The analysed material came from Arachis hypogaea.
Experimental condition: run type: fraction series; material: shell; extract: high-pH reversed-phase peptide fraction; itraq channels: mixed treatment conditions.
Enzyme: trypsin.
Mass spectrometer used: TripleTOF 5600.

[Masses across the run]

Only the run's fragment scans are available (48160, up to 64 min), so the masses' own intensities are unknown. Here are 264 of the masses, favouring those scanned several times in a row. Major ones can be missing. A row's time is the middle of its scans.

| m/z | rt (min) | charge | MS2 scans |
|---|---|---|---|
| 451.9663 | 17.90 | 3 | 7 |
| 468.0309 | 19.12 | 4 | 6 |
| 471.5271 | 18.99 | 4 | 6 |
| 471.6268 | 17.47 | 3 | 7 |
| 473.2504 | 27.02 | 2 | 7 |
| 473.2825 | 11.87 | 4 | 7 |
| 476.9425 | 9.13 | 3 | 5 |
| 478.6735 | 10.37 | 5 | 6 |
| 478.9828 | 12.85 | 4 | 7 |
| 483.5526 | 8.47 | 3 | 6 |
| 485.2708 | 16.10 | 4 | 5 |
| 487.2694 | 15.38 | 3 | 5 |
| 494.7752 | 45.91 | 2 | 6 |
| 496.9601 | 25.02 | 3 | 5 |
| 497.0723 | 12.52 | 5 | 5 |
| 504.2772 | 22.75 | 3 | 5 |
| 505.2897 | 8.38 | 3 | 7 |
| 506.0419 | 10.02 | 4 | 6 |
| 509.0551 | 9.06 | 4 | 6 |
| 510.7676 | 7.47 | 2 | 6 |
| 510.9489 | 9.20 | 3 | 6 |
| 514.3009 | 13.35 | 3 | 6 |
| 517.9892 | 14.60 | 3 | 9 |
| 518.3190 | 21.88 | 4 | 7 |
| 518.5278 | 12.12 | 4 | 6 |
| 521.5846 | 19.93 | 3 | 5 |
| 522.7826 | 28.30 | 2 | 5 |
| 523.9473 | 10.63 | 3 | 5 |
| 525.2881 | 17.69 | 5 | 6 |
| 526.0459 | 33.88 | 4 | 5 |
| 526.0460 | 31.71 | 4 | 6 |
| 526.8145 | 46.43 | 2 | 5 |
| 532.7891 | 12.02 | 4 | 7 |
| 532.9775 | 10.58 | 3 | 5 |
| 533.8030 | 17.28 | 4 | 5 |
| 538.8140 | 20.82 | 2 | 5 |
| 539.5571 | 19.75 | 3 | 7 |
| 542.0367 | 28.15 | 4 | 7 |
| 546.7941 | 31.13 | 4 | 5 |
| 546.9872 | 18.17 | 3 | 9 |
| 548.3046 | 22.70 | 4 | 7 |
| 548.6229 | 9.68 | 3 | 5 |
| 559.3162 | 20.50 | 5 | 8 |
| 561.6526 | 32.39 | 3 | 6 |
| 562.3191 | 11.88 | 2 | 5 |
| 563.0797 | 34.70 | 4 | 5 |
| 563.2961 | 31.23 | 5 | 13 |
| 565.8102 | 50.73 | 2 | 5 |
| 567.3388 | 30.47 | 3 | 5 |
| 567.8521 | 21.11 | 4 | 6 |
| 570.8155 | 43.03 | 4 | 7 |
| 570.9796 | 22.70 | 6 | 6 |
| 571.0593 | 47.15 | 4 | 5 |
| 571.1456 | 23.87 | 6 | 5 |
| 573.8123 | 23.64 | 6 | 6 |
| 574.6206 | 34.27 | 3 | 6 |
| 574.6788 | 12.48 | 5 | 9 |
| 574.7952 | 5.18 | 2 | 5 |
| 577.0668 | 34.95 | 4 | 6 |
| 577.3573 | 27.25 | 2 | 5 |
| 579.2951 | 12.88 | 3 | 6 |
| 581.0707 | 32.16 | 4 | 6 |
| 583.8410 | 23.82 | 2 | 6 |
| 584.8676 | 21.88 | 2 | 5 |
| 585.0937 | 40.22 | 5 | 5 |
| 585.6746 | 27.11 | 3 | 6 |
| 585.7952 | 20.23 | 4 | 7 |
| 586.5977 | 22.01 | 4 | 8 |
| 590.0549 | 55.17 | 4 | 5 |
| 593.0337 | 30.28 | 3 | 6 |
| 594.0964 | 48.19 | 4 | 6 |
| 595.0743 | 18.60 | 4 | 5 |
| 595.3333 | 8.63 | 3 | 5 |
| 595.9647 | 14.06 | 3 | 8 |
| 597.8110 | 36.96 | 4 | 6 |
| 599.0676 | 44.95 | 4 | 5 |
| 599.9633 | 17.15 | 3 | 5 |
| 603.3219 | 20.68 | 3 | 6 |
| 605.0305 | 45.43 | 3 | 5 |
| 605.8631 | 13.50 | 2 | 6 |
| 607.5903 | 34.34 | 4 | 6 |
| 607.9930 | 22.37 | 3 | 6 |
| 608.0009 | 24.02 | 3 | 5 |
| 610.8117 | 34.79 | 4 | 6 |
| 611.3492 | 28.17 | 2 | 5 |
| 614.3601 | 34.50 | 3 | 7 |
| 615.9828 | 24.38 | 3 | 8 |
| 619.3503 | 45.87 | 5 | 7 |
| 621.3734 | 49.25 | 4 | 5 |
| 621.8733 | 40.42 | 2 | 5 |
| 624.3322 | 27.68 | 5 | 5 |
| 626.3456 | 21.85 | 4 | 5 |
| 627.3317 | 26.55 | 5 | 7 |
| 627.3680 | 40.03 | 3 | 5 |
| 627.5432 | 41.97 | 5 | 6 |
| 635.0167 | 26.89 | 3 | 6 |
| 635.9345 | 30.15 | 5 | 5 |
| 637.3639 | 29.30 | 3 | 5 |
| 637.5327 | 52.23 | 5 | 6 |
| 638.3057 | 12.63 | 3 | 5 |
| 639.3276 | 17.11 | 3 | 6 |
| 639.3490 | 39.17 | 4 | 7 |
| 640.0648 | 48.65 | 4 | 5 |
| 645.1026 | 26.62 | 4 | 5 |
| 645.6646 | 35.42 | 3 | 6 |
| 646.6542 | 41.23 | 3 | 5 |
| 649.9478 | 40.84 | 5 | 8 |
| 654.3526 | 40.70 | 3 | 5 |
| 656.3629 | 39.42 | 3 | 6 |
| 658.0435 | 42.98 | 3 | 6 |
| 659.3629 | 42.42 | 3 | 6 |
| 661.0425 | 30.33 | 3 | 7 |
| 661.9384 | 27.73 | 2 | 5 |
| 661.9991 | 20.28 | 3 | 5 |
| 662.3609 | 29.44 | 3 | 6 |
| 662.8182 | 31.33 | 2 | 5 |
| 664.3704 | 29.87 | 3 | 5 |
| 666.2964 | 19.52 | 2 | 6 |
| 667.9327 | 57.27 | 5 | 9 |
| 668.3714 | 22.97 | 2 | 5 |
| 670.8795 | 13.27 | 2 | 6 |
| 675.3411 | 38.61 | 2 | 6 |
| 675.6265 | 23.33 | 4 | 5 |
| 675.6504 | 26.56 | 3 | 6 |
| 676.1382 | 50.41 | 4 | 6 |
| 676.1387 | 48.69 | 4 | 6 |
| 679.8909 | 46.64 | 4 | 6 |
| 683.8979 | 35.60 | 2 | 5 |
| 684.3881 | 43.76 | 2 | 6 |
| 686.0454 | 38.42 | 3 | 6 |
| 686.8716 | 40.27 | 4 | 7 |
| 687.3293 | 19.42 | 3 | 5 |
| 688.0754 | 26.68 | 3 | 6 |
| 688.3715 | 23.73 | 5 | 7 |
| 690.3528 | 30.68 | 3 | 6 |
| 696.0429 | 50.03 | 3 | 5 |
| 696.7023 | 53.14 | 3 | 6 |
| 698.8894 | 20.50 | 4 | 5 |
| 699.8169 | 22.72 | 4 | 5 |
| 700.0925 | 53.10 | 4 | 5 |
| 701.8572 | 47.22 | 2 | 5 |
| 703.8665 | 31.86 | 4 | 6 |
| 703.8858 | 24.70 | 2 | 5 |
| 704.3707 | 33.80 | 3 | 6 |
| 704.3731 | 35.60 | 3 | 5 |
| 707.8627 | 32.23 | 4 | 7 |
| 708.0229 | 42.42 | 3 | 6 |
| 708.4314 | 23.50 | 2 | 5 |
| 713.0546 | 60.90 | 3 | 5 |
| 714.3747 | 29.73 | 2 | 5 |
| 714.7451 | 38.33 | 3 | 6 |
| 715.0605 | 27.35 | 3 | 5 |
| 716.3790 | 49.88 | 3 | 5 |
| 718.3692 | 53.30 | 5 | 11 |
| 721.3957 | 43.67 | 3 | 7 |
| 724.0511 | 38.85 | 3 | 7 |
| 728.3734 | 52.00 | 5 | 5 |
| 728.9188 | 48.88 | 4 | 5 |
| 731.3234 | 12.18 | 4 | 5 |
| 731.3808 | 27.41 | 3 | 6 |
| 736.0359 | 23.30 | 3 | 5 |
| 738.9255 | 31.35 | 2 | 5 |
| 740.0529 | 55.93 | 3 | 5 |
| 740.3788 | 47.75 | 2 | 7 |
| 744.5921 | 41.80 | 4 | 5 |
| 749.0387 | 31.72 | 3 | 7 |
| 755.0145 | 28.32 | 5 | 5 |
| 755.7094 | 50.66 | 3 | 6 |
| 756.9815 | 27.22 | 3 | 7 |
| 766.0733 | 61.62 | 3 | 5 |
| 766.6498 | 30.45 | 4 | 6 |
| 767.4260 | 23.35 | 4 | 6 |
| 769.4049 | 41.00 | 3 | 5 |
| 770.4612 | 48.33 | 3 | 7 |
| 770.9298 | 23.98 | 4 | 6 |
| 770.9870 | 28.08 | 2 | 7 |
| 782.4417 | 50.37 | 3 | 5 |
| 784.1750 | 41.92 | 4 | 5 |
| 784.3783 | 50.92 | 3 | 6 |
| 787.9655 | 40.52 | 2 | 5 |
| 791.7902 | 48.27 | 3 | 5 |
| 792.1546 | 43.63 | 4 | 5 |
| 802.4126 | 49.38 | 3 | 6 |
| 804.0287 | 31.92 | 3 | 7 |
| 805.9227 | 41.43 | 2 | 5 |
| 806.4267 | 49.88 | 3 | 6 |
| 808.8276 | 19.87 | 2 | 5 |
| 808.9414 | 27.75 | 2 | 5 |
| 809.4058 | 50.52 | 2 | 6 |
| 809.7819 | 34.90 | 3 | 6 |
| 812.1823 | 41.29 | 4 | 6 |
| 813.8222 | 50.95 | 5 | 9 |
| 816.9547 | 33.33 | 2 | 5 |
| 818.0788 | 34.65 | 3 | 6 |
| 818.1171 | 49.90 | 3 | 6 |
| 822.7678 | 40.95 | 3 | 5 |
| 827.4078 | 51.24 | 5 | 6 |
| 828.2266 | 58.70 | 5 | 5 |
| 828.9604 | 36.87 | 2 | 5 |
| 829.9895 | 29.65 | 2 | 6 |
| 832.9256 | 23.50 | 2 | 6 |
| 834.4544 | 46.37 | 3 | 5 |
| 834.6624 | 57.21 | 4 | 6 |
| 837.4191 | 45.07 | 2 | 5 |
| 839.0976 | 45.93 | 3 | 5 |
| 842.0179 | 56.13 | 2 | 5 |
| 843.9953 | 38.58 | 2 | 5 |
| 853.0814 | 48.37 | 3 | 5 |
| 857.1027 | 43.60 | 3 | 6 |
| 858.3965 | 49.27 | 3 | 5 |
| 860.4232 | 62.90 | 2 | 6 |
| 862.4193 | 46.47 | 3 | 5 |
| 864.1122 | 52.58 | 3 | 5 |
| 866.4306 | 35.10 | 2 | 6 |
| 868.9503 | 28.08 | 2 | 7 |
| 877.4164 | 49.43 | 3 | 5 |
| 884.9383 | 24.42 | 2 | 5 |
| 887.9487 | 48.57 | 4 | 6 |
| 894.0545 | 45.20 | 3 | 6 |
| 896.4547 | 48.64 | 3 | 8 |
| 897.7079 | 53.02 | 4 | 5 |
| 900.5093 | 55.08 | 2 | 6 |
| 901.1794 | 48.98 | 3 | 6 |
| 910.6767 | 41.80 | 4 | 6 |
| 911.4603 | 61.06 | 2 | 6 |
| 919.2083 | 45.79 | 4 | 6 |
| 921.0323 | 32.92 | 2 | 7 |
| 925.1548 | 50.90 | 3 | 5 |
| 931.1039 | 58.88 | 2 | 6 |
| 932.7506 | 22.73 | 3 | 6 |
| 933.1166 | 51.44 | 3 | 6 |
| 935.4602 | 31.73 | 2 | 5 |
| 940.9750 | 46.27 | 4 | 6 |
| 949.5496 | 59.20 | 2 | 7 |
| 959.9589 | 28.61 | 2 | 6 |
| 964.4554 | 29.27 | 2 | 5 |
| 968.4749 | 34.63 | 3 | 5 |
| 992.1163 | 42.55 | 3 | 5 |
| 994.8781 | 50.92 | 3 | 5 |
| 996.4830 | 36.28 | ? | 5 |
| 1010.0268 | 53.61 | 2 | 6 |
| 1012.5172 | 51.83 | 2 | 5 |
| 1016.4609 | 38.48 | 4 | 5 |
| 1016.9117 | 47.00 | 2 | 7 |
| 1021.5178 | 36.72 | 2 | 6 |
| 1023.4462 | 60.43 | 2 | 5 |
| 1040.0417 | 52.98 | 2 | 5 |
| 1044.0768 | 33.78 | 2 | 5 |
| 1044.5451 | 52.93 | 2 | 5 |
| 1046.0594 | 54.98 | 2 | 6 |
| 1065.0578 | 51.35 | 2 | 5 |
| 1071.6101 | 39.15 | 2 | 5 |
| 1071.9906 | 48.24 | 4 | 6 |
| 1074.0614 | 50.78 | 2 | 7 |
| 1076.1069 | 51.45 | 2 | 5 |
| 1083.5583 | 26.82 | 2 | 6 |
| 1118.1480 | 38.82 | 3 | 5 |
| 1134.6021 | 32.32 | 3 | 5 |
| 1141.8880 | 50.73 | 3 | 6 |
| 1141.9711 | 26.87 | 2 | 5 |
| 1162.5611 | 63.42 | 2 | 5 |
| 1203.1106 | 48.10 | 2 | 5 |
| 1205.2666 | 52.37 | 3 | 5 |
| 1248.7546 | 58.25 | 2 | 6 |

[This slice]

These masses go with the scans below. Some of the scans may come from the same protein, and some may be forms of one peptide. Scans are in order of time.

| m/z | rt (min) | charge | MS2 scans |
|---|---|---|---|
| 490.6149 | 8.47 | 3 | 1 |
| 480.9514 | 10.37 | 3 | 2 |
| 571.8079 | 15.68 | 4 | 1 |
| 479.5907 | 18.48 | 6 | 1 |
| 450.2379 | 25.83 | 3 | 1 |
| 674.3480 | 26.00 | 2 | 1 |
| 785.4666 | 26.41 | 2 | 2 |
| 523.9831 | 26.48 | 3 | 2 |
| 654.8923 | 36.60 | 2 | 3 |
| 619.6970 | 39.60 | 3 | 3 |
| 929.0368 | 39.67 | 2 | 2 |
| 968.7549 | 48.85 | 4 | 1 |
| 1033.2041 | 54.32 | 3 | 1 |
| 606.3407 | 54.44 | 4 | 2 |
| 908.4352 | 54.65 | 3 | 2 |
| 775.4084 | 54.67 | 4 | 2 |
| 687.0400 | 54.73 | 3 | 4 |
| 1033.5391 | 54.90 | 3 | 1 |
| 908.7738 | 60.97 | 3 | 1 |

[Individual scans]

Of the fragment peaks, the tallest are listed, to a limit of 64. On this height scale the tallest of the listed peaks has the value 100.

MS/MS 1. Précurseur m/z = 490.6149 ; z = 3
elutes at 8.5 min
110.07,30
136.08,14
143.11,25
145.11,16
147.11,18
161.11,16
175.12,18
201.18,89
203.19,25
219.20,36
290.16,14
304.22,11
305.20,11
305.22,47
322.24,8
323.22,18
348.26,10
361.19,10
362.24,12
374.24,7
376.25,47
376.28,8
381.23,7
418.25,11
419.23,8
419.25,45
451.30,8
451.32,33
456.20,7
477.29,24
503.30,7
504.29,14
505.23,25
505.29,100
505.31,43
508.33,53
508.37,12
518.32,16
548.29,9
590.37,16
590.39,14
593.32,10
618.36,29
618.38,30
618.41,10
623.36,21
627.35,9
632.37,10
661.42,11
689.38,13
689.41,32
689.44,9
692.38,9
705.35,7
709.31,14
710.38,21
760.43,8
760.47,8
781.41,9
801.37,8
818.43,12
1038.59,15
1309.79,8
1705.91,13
Identified fragments: 451.32 is y(1) | 508.33 is y(2) | 623.36 is y(3) | 376.25 is b(1) | 505.29 is b(2) | 689.41 is b(4) | 692.38 is y(4)-H2O | 477.29 is a(2)
Hits:
1) [iTRAQ8plex]-AELAASDGK[iTRAQ8plex], 98%

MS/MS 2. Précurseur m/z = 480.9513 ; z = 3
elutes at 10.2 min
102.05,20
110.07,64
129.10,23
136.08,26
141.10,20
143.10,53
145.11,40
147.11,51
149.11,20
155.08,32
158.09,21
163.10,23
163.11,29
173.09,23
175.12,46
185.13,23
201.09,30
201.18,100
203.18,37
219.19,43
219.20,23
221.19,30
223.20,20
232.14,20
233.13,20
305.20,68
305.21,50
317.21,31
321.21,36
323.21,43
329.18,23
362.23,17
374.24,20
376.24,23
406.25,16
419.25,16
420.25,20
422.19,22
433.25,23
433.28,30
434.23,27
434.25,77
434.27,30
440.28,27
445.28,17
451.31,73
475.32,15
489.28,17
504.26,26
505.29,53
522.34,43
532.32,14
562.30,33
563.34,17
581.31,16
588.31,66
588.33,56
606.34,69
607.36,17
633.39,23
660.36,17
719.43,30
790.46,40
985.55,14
Identified fragments: 451.31 is y(1) | 522.34 is y(2) | 434.25 is b(1) | 505.29 is b(2) | 606.34 is b(3) | 719.43 is b(4) | 790.46 is b(5) | 633.39 is y(3)-H2O | 588.33 is b(3)-H2O | 406.25 is a(1) | 102.05 is immonium E | 305.21 is whole tag
Hits:
1) [iTRAQ8plex]-EATLAEAK[iTRAQ8plex], 99%

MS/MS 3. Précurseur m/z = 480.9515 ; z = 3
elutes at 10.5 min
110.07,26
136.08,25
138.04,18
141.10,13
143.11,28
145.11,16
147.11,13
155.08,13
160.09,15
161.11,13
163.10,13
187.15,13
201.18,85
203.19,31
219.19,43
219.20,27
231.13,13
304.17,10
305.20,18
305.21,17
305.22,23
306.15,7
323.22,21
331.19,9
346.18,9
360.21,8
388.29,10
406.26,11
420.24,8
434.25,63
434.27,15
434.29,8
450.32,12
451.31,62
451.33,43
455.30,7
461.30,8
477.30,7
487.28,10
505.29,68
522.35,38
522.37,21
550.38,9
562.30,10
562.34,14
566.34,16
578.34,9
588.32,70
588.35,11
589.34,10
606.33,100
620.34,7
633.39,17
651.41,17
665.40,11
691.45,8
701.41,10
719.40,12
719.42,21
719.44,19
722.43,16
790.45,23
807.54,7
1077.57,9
The same precursor as scan 2 and at about the same time. Recurring here: that scan's b(1), b(2), b(3), b(4), b(5), y(1) and y(2).
Identified fragments: 451.31 is y(1) | 522.35 is y(2) | 651.41 is y(3) | 722.43 is y(4) | 434.25 is b(1) | 505.29 is b(2) | 606.33 is b(3) | 719.42 is b(4) | 790.45 is b(5) | 434.29 is y(1)-NH3 | 633.39 is y(3)-H2O | 487.28 is b(2)-H2O | 588.32 is b(3)-H2O | 701.41 is b(4)-H2O | 406.26 is a(1) | 477.30 is a(2) | 578.34 is a(3) | 305.21 is whole tag
Hits:
1) [iTRAQ8plex]-EATLAEAK[iTRAQ8plex], 99%

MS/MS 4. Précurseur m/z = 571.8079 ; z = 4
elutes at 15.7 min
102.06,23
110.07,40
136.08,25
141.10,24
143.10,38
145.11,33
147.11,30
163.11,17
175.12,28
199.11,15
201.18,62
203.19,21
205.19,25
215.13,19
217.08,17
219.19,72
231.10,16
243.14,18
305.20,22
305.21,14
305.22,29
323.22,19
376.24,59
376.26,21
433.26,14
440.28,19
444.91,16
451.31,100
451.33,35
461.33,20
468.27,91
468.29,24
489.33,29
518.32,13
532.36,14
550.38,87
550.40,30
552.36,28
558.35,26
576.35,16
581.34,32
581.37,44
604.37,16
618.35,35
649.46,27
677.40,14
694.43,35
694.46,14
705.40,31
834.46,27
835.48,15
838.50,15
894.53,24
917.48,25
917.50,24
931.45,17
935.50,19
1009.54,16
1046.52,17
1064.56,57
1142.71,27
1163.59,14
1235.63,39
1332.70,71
Identified fragments: 175.12 is y(1) | 694.46 is y(3) | 894.53 is y(5) | 1009.54 is y(6) | 1235.63 is y(8) | 1332.70 is y(9) | 444.91 is y(9) 3+ | 468.27 is b(1) | 581.37 is b(2) | 694.43 is b(3) | 440.28 is a(1) | 136.08 is immonium Y | 305.21 is whole tag
Hits:
1) [iTRAQ8plex]-YIIEEPPEDAESK[iTRAQ8plex]R, 99%

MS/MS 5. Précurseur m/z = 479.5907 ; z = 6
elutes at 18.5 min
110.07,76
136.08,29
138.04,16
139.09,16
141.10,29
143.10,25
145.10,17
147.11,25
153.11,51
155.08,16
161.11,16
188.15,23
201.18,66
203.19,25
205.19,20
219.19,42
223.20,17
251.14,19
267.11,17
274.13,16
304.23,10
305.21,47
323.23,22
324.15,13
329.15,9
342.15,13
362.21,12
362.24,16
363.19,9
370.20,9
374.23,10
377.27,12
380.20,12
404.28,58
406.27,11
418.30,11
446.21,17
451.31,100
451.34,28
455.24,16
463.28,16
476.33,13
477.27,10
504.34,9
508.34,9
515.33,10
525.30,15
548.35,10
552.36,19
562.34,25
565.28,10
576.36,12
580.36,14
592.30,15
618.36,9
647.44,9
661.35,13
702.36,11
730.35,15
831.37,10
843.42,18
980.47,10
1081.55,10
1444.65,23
Identified fragments: 451.31 is y(1) | 552.36 is y(2) | 404.28 is b(1) | 562.34 is b(3) | 702.36 is b(17) 3+ | 342.15 is int(HGF) | 446.21 is int(PGPHG) | 110.07 is immonium H | 136.08 is immonium Y | 305.21 is whole tag
Hits:
1) [iTRAQ8plex]-VTGLTPGPHGFHLHEYGDTTK[iTRAQ8plex], 90%

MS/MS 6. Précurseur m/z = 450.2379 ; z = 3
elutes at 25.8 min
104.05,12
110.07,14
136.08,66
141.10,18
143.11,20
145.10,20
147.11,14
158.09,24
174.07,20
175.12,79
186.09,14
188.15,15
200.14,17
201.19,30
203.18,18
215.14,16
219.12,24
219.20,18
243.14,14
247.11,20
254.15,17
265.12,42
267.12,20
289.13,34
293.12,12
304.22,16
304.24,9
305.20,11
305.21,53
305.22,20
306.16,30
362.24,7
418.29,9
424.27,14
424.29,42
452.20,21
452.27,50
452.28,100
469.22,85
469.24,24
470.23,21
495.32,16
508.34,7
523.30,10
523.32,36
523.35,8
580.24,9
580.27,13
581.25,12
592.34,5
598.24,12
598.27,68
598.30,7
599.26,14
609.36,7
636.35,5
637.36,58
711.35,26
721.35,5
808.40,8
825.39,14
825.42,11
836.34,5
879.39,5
Identified fragments: 175.12 is y(1) | 306.16 is y(2) | 469.22 is y(3) | 598.27 is y(4) | 711.35 is y(5) | 825.39 is y(6) | 452.28 is b(1) | 523.32 is b(2) | 637.36 is b(3) | 158.09 is y(1)-NH3 | 289.13 is y(2)-NH3 | 452.20 is y(3)-NH3 | 580.24 is y(4)-H2O | 581.25 is y(4)-NH3 | 879.39 is y(7)-NH3 | 424.29 is a(1) | 495.32 is a(2) | 609.36 is a(3) | 104.05 is immonium M | 136.08 is immonium Y | 305.21 is whole tag
Hits:
1) [iTRAQ8plex]-FANIEYMR picked at isotope +1, 99%

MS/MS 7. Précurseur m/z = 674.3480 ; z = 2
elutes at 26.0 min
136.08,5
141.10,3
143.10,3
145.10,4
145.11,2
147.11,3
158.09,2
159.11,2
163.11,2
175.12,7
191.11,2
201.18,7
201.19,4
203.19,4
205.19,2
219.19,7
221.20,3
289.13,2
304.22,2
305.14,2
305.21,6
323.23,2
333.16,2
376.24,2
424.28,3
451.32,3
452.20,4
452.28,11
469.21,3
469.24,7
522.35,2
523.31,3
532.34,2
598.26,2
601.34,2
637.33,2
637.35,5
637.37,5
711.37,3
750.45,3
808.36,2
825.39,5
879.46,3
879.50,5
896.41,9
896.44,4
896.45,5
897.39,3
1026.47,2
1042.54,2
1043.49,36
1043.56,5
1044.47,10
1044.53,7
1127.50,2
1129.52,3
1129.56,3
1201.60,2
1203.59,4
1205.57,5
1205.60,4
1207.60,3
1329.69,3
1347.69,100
Identified fragments: 175.12 is y(1) | 469.21 is y(3) | 598.26 is y(4) | 825.39 is y(6) | 896.44 is y(7) | 452.28 is b(1) | 523.31 is b(2) | 637.35 is b(3) | 750.45 is b(4) | 879.50 is b(5) | 1042.54 is b(6) | 158.09 is y(1)-NH3 | 289.13 is y(2)-NH3 | 452.20 is y(3)-NH3 | 808.36 is y(6)-NH3 | 424.28 is a(1) | 1347.69 is precursor | 136.08 is immonium Y
Hits:
1) [iTRAQ8plex]-FANIEYMR, 99%

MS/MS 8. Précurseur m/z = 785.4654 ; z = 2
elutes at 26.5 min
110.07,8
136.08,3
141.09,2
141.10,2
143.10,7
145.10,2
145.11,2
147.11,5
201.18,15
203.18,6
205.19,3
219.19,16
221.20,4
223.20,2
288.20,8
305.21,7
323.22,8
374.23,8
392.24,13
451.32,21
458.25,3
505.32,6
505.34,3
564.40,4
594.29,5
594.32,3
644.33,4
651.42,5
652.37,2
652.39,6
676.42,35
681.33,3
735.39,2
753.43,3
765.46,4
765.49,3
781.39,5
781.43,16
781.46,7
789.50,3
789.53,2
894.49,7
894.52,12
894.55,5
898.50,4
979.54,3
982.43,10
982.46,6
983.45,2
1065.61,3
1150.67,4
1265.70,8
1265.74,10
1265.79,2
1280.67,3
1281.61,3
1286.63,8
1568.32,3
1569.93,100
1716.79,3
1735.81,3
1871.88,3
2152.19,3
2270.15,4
Identified fragments: 451.32 is y(1) | 676.42 is y(4) | 789.50 is y(5) | 1065.61 is y(7) | 392.24 is b(1) | 505.32 is b(2) | 652.39 is b(3) | 781.43 is b(4) | 894.52 is b(5) | 1569.93 is precursor | 305.21 is whole tag
Hits:
1) [iTRAQ8plex]-SIFEIPGAK[iTRAQ8plex], 99%

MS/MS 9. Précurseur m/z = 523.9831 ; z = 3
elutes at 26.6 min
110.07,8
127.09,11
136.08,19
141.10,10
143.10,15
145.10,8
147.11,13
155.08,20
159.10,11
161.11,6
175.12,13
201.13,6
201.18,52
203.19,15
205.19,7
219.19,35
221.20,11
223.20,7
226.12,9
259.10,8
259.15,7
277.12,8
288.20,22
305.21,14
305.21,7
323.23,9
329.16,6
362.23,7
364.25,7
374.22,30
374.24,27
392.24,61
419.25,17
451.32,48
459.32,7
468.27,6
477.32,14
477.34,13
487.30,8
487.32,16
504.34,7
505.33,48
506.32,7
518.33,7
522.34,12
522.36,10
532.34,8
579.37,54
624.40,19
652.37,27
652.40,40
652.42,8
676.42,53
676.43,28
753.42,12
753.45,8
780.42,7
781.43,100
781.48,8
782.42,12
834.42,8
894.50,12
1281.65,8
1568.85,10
The same neutral mass as scan 8, in a different charge state and at about the same time. The peaks in common include that scan's b(1), b(2), b(3), b(4), y(1) and y(4).
Identified fragments: 451.32 is y(1) | 522.36 is y(2) | 579.37 is y(3) | 676.43 is y(4) | 392.24 is b(1) | 505.33 is b(2) | 652.40 is b(3) | 781.43 is b(4) | 487.32 is b(2)-H2O | 364.25 is a(1) | 477.34 is a(2) | 624.40 is a(3) | 305.21 is whole tag
Hits:
1) [iTRAQ8plex]-SIFEIPGAK[iTRAQ8plex], 99%

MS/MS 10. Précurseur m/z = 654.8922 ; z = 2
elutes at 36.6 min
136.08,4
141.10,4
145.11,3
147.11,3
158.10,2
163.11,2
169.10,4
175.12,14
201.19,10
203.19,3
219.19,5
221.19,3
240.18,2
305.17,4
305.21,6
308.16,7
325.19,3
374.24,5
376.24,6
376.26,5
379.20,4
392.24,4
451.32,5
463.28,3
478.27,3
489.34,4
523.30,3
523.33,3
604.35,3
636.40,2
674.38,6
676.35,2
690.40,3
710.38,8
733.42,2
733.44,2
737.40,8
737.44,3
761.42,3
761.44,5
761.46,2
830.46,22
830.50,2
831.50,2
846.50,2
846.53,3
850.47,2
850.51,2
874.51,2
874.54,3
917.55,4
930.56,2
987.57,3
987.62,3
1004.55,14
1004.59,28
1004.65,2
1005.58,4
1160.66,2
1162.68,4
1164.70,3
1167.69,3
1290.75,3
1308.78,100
Identified fragments: 175.12 is y(1) | 733.44 is y(6) | 846.53 is y(7) | 917.55 is y(8) | 392.24 is b(1) | 463.28 is b(2) | 690.40 is b(4) | 761.44 is b(5) | 874.54 is b(6) | 987.62 is b(7) | 305.17 is y(2)-NH3 | 305.21 is whole tag
Hits:
1) [iTRAQ8plex]-SALNALLFR, 90%

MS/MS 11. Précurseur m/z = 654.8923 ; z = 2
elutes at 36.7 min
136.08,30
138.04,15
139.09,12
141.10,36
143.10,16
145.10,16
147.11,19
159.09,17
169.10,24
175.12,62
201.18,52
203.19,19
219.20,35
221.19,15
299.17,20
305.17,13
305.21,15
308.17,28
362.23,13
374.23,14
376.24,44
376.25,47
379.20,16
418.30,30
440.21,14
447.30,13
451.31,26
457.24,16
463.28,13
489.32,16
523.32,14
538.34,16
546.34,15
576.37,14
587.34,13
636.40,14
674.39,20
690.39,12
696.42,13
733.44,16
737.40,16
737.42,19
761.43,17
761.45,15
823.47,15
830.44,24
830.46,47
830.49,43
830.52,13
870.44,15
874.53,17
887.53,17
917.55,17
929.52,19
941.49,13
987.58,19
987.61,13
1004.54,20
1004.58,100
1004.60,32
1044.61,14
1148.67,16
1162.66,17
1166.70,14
The same precursor as scan 10 and at about the same time. Shared peaks include scan 10's b(2), b(5), b(6), b(7), y(1), y(6) and y(8).
Identified fragments: 175.12 is y(1) | 733.44 is y(6) | 917.55 is y(8) | 463.28 is b(2) | 576.37 is b(3) | 761.45 is b(5) | 874.53 is b(6) | 987.61 is b(7) | 305.17 is y(2)-NH3
Hits:
1) [iTRAQ8plex]-SALNALLFR, 90%

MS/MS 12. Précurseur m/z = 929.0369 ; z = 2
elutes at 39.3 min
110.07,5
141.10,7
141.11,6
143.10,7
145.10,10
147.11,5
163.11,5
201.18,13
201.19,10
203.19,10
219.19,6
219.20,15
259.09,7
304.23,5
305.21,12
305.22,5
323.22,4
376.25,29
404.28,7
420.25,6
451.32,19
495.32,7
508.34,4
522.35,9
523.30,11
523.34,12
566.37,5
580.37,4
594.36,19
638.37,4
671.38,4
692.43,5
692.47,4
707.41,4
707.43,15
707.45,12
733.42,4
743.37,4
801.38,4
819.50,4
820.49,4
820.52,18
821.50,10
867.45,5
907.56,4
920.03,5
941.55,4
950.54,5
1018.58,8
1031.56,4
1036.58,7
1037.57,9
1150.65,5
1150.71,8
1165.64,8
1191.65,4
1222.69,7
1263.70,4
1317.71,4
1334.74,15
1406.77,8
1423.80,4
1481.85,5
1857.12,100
Identified fragments: 451.32 is y(1) | 522.35 is y(2) | 692.47 is y(4) | 821.50 is y(5) | 950.54 is y(6) | 1037.57 is y(7) | 1150.65 is y(8) | 1481.85 is y(11) | 376.25 is b(1) | 594.36 is b(3) | 707.43 is b(4) | 820.52 is b(5) | 907.56 is b(6) | 1036.58 is b(7) | 1165.64 is b(8) | 1406.77 is b(11) | 1018.58 is b(7)-H2O | 1317.71 is b(10)-H2O | 495.32 is a(2) | 920.03 is precursor-H2O 2+
Hits:
1) [iTRAQ8plex]-AFALLSEEGIAK[iTRAQ8plex], 99%

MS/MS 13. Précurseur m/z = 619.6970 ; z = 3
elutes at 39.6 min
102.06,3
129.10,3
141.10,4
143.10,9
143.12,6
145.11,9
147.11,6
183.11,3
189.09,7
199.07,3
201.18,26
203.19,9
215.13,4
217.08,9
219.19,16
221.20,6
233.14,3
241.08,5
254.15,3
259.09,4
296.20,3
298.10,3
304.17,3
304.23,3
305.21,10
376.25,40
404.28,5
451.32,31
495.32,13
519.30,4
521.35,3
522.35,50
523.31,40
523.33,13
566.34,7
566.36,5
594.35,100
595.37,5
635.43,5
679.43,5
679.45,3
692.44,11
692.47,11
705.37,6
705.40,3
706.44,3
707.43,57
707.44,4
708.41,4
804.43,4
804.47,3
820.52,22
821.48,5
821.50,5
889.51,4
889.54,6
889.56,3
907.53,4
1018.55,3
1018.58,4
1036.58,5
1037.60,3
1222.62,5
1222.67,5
The same neutral mass as scan 12, at another charge and at about the same time. Shared peaks include that scan's b(3), b(4), b(5), b(7), y(1), y(2), y(4) and y(5).
Identified fragments: 451.32 is y(1) | 522.35 is y(2) | 635.43 is y(3) | 692.47 is y(4) | 821.50 is y(5) | 519.30 is y(7) 2+ | 376.25 is b(1) | 523.31 is b(2) | 594.35 is b(3) | 707.44 is b(4) | 820.52 is b(5) | 1036.58 is b(7) | 1222.67 is b(9) | 804.47 is y(5)-NH3 | 889.54 is b(6)-H2O | 1018.58 is b(7)-H2O | 495.32 is a(2) | 566.36 is a(3) | 217.08 is int(SE) | 305.21 is whole tag
Hits:
1) [iTRAQ8plex]-AFALLSEEGIAK[iTRAQ8plex], 99%

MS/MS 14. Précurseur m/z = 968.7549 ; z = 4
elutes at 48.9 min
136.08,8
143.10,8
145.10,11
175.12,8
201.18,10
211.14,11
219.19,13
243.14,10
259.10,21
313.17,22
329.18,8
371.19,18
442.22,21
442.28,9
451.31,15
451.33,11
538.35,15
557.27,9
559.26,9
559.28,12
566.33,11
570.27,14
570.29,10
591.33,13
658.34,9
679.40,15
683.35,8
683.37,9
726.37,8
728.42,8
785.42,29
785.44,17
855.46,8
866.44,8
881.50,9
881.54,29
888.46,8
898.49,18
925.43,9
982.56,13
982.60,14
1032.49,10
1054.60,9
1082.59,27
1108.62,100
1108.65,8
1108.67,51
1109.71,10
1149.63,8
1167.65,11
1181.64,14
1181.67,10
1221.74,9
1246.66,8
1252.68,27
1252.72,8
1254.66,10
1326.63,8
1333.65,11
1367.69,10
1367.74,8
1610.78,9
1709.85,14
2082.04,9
Identified fragments: 175.12 is y(1) | 728.42 is y(7) | 785.42 is y(8) | 1108.65 is y(11) | 1221.74 is y(12) | 442.28 is b(1) | 855.46 is b(6) | 1082.59 is b(8) | 1181.67 is b(9) | 591.33 is b(9) 2+ | 1252.68 is b(10) | 1367.74 is b(11) | 1610.78 is b(14) | 1709.85 is b(15) | 2082.04 is b(19) | 881.50 is y(9)-NH3 | 1054.60 is a(8) | 371.19 is int(VAEA)
Hits:
1) [iTRAQ8plex]-HAGDLGNIVAN[Deamidated]ADGVAEATIVDNQIPLIGPNSVVGR, 50%
2) [iTRAQ8plex]-HAGDLGNIVANADGVAEATIVDN[Deamidated]QIPLIGPNSVVGR, 15%
3) [iTRAQ8plex]-HAGDLGNIVANADGVAEATIVDNQIPLIGPNSVVGR picked at isotope +1, 10%
4) none of these, 25%

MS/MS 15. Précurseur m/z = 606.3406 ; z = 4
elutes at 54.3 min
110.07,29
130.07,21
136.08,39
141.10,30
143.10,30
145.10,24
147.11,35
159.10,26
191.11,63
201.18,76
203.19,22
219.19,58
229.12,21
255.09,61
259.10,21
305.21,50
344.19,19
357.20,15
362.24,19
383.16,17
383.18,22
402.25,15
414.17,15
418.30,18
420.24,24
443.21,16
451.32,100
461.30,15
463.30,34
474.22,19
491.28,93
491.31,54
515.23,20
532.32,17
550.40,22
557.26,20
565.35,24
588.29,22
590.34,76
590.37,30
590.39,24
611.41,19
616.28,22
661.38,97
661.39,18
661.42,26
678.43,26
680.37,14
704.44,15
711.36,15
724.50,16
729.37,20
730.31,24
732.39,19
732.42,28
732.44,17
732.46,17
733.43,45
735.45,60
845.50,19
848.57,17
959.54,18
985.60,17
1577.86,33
Identified fragments: 451.32 is y(1) | 678.43 is y(4) | 735.45 is y(5) | 985.60 is y(7) | 732.42 is y(11) 2+ | 1577.86 is y(12) | 491.28 is b(1) | 590.37 is b(2) | 661.39 is b(3) | 732.44 is b(4) | 845.50 is b(5) | 959.54 is b(6) | 661.42 is y(4)-NH3 | 463.30 is a(1)
Hits:
1) [iTRAQ8plex]-WVAAINTTFEHIGGGLK[iTRAQ8plex], 99%

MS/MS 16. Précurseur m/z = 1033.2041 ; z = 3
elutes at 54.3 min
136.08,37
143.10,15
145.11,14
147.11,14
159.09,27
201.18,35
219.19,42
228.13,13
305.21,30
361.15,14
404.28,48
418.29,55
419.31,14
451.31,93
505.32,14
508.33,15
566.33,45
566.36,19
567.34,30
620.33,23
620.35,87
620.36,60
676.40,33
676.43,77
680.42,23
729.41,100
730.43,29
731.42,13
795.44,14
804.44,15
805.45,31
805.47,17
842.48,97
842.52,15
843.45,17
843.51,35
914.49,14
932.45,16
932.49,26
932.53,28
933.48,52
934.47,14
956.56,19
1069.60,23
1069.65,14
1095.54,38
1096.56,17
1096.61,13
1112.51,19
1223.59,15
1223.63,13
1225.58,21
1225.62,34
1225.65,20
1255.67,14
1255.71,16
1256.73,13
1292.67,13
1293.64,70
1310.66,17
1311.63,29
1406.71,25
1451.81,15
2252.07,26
Identified fragments: 451.31 is y(1) | 508.33 is y(2) | 676.43 is y(4) | 805.47 is y(5) | 1292.67 is y(9) | 404.28 is b(1) | 567.34 is b(2) | 680.42 is b(3) | 136.08 is immonium Y | 305.21 is whole tag
Hits:
1) [iTRAQ8plex]-VYLNSDDLLLNLQEMNLEPAGK[iTRAQ8plex], 90%

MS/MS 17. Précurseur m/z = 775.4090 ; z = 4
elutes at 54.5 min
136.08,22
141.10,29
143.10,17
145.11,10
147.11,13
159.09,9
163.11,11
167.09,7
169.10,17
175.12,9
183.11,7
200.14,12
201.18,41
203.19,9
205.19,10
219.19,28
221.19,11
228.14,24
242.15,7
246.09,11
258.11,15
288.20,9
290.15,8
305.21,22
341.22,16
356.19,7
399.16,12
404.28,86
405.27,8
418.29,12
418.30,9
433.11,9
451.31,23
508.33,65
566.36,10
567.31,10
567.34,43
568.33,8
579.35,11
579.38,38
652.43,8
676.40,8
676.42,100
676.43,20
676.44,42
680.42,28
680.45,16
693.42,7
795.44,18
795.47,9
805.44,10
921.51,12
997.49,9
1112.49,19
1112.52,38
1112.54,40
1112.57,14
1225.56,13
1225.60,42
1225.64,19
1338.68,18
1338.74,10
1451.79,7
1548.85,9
Compared with scan 16, this peptide measures about 1.02 Da heavier. The peaks in common include scan 16's b(1), b(2), b(3), y(1), y(2) and y(4).
Identified fragments: 451.31 is y(1) | 508.33 is y(2) | 579.38 is y(3) | 676.43 is y(4) | 404.28 is b(1) | 567.34 is b(2) | 680.42 is b(3) | 795.47 is b(4) | 1112.54 is b(7) | 1225.64 is b(8) | 1338.68 is b(9) | 1451.79 is b(10) | 652.43 is a(3) | 136.08 is immonium Y
Hits:
1) [iTRAQ8plex]-VYLN[Deamidated]SDDLLLNLQEMNLEPAGK[iTRAQ8plex], 98%

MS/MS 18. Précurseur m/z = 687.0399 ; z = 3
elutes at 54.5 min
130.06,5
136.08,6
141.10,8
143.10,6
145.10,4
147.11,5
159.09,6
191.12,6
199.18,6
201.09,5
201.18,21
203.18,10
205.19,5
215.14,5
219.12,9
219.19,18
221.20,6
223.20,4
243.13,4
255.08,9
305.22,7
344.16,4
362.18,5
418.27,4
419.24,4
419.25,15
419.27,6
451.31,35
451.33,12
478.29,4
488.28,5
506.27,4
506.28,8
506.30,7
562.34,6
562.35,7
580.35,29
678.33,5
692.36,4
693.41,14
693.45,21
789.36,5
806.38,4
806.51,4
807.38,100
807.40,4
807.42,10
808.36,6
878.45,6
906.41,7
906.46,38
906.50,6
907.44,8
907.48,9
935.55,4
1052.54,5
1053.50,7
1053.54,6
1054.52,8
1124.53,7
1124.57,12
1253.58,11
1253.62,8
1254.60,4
Identified fragments: 580.35 is y(2) | 693.45 is y(3) | 419.25 is b(1) | 506.28 is b(2) | 692.36 is b(3) | 807.40 is b(4) | 906.46 is b(5) | 1053.54 is b(6) | 1124.57 is b(7) | 1253.62 is b(8) | 562.35 is y(2)-H2O | 488.28 is b(2)-H2O | 478.29 is a(2) | 159.09 is immonium W
Hits:
1) [iTRAQ8plex]-NSWDVFAEILEK[iTRAQ8plex], 99%

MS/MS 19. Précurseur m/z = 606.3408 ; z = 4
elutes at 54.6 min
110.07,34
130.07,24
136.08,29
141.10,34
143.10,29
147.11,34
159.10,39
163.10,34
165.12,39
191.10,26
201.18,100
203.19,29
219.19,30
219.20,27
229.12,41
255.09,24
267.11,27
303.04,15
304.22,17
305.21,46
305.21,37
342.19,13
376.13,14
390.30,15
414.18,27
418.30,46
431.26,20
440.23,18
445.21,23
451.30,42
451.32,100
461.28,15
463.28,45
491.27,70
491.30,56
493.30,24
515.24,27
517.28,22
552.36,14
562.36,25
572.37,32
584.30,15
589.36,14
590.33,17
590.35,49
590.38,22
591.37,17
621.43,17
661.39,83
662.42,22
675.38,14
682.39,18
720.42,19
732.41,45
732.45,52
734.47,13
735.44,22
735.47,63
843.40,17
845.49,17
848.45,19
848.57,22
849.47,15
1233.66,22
Same precursor as scan 15 and at about the same time. Shared peaks include that scan's b(3), b(4), y(1), y(5) and y(11) 2+.
Identified fragments: 451.32 is y(1) | 621.43 is y(3) | 735.47 is y(5) | 493.30 is y(7) 2+ | 732.41 is y(11) 2+ | 491.30 is b(1) | 590.35 is b(2) | 661.39 is b(3) | 732.45 is b(4) | 562.36 is a(2) | 414.18 is int(FEH)
Hits:
1) [iTRAQ8plex]-WVAAINTTFEHIGGGLK[iTRAQ8plex], 99%

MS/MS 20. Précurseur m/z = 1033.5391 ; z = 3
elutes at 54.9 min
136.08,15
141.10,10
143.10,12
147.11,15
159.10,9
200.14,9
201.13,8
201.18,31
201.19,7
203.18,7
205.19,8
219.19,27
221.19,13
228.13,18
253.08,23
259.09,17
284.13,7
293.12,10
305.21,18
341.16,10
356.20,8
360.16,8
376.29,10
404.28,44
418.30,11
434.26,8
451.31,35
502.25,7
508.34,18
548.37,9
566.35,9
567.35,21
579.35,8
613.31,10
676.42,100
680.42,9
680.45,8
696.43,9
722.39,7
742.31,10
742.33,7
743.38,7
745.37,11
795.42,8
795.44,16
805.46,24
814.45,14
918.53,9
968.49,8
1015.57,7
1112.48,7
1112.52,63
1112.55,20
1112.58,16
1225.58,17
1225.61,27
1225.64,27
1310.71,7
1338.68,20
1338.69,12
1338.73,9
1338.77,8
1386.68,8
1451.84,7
Same neutral mass as scan 17, in a different charge state and at about the same time. The peaks in common include that scan's b(1), b(3), b(7), b(8), b(9), y(1), y(2) and y(4).
Identified fragments: 451.31 is y(1) | 508.34 is y(2) | 676.42 is y(4) | 805.46 is y(5) | 404.28 is b(1) | 680.42 is b(3) | 795.44 is b(4) | 1112.52 is b(7) | 1225.61 is b(8) | 1338.69 is b(9) | 376.29 is a(1) | 305.21 is whole tag
Hits:
1) [iTRAQ8plex]-VYLN[Deamidated]SDDLLLNLQEMNLEPAGK[iTRAQ8plex], 99%

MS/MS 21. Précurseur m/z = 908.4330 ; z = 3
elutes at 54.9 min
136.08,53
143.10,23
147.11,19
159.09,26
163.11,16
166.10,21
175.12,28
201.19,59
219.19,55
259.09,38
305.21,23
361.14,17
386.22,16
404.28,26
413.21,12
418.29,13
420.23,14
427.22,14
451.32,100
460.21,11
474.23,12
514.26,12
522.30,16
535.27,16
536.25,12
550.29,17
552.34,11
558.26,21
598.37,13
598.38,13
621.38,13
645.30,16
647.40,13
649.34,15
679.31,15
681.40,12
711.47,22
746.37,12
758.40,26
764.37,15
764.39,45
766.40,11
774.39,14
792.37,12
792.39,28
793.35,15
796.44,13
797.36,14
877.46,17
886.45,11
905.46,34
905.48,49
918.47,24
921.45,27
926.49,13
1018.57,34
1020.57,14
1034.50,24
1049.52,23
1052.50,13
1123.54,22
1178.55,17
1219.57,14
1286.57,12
Identified fragments: 386.22 is y(3) | 558.26 is y(5) | 645.30 is y(6) | 921.45 is y(8) | 1052.50 is y(9) | 1123.54 is y(10) | 1286.57 is y(11) | 679.31 is y(12) 2+ | 420.23 is b(1) | 774.39 is b(5)-NH3 | 136.08 is immonium Y
Hits:
1) [iTRAQ8plex]-DNGSIIIFDSAYAMYISGDNPR, 90%

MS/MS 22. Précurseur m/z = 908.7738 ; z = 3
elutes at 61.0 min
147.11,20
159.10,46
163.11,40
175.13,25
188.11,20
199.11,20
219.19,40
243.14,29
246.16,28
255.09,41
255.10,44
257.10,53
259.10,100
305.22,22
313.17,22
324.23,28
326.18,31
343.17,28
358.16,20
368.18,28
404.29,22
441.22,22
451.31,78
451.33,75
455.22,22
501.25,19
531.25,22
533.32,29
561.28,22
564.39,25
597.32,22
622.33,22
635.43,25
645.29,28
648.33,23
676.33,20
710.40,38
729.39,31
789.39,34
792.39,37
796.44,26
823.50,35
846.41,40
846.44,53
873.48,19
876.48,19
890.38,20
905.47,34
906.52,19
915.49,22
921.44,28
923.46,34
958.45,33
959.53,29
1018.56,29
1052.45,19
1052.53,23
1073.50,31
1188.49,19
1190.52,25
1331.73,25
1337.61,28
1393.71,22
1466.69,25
Identified fragments: 501.25 is y(4) | 645.29 is y(6) | 921.44 is y(8) | 792.39 is b(5) | 905.47 is b(6) | 1018.56 is b(7) | 958.45 is y(17)-NH3 2+
Hits:
1) [iTRAQ8plex]-DN[Deamidated]GSIIIFDSAYAMYISGDNPR, 25%
2) none of these, 75%

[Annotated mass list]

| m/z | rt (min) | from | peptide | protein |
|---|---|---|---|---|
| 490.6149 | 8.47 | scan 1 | [iTRAQ8plex]-AELAASDGK[iTRAQ8plex] | Alanine--tRNA ligase (A0A445A7V3) |
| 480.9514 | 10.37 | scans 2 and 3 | [iTRAQ8plex]-EATLAEAK[iTRAQ8plex] | Alanine--tRNA ligase (A0A445A7V3) |
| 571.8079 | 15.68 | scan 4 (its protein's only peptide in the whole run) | [iTRAQ8plex]-YIIEEPPEDAESK[iTRAQ8plex]R | Serine/threonine-protein phosphatase 6 regulatory subunit (A0A444Y7X4) (rests on one peptide) |
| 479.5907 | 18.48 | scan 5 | [iTRAQ8plex]-VTGLTPGPHGFHLHEYGDTTK[iTRAQ8plex] | Superoxide dismutase [Cu-Zn] (A0A445BW45) |
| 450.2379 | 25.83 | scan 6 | [iTRAQ8plex]-FANIEYMR picked at isotope +1 | Aminotransferase class I/classII large domain-containing protein (A0A445DRP2) |
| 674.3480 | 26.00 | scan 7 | [iTRAQ8plex]-FANIEYMR | Aminotransferase class I/classII large domain-containing protein (A0A445DRP2) |
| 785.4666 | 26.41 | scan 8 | [iTRAQ8plex]-SIFEIPGAK[iTRAQ8plex] | Aminotransferase class I/classII large domain-containing protein (A0A445DRP2) |
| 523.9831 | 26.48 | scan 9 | [iTRAQ8plex]-SIFEIPGAK[iTRAQ8plex] | Aminotransferase class I/classII large domain-containing protein (A0A445DRP2) |
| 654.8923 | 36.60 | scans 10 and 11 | [iTRAQ8plex]-SALNALLFR | AAA+ ATPase domain-containing protein (A0A445A7B0) |
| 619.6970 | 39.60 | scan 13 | [iTRAQ8plex]-AFALLSEEGIAK[iTRAQ8plex] | Alanine--tRNA ligase (A0A445A7V3) |
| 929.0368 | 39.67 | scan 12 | [iTRAQ8plex]-AFALLSEEGIAK[iTRAQ8plex] | Alanine--tRNA ligase (A0A445A7V3) |
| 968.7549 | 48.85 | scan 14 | [iTRAQ8plex]-HAGDLGNIVAN[Deamidated]ADGVAEATIVDNQIPLIGPNSVVGR (only a guess) | Superoxide dismutase [Cu-Zn] (A0A445BW45), if the peptide is right |
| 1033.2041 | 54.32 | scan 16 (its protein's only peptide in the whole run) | [iTRAQ8plex]-VYLNSDDLLLNLQEMNLEPAGK[iTRAQ8plex] | Prohibitin (A0A445A755) (rests on one peptide) |
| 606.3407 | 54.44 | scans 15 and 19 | [iTRAQ8plex]-WVAAINTTFEHIGGGLK[iTRAQ8plex] | AAA+ ATPase domain-containing protein (A0A445A7B0) |
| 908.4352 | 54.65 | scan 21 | [iTRAQ8plex]-DNGSIIIFDSAYAMYISGDNPR | Aminotransferase class I/classII large domain-containing protein (A0A445DRP2) |
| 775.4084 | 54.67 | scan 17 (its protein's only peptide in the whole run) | [iTRAQ8plex]-VYLN[Deamidated]SDDLLLNLQEMNLEPAGK[iTRAQ8plex] | Prohibitin (A0A445A755) (rests on one peptide) |
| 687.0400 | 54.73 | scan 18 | [iTRAQ8plex]-NSWDVFAEILEK[iTRAQ8plex] | Aminotransferase class I/classII large domain-containing protein (A0A445DRP2) |
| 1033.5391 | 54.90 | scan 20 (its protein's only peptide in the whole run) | [iTRAQ8plex]-VYLN[Deamidated]SDDLLLNLQEMNLEPAGK[iTRAQ8plex] | Prohibitin (A0A445A755) (rests on one peptide) |
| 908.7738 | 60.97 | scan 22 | [iTRAQ8plex]-DN[Deamidated]GSIIIFDSAYAMYISGDNPR (only a guess) | Aminotransferase class I/classII large domain-containing protein (A0A445DRP2), if the peptide is right |

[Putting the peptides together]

- Scans 1, 2, 3, 12 and 13: 3 peptides of Alanine--tRNA ligase (Ahy_B03g067845, A0A445A7V3). These scans cover residues 693-700, 759-770 and 931-939 of its 1048 residues.
- Scans 6, 7, 8, 9, 18 and 21: 4 peptides of Aminotransferase class I/classII large domain-containing protein (Ahy_A03g011763, A0A445DRP2). These scans cover residues 209-216, 263-293 and 407-418 of its 460 residues. Scan 22 may belong here too.
- Scans 10, 11, 15 and 19: 2 peptides of AAA+ ATPase domain-containing protein (Ahy_B03g067605, A0A445A7B0). These scans cover residues 261-277 and 475-483 of its 633 residues.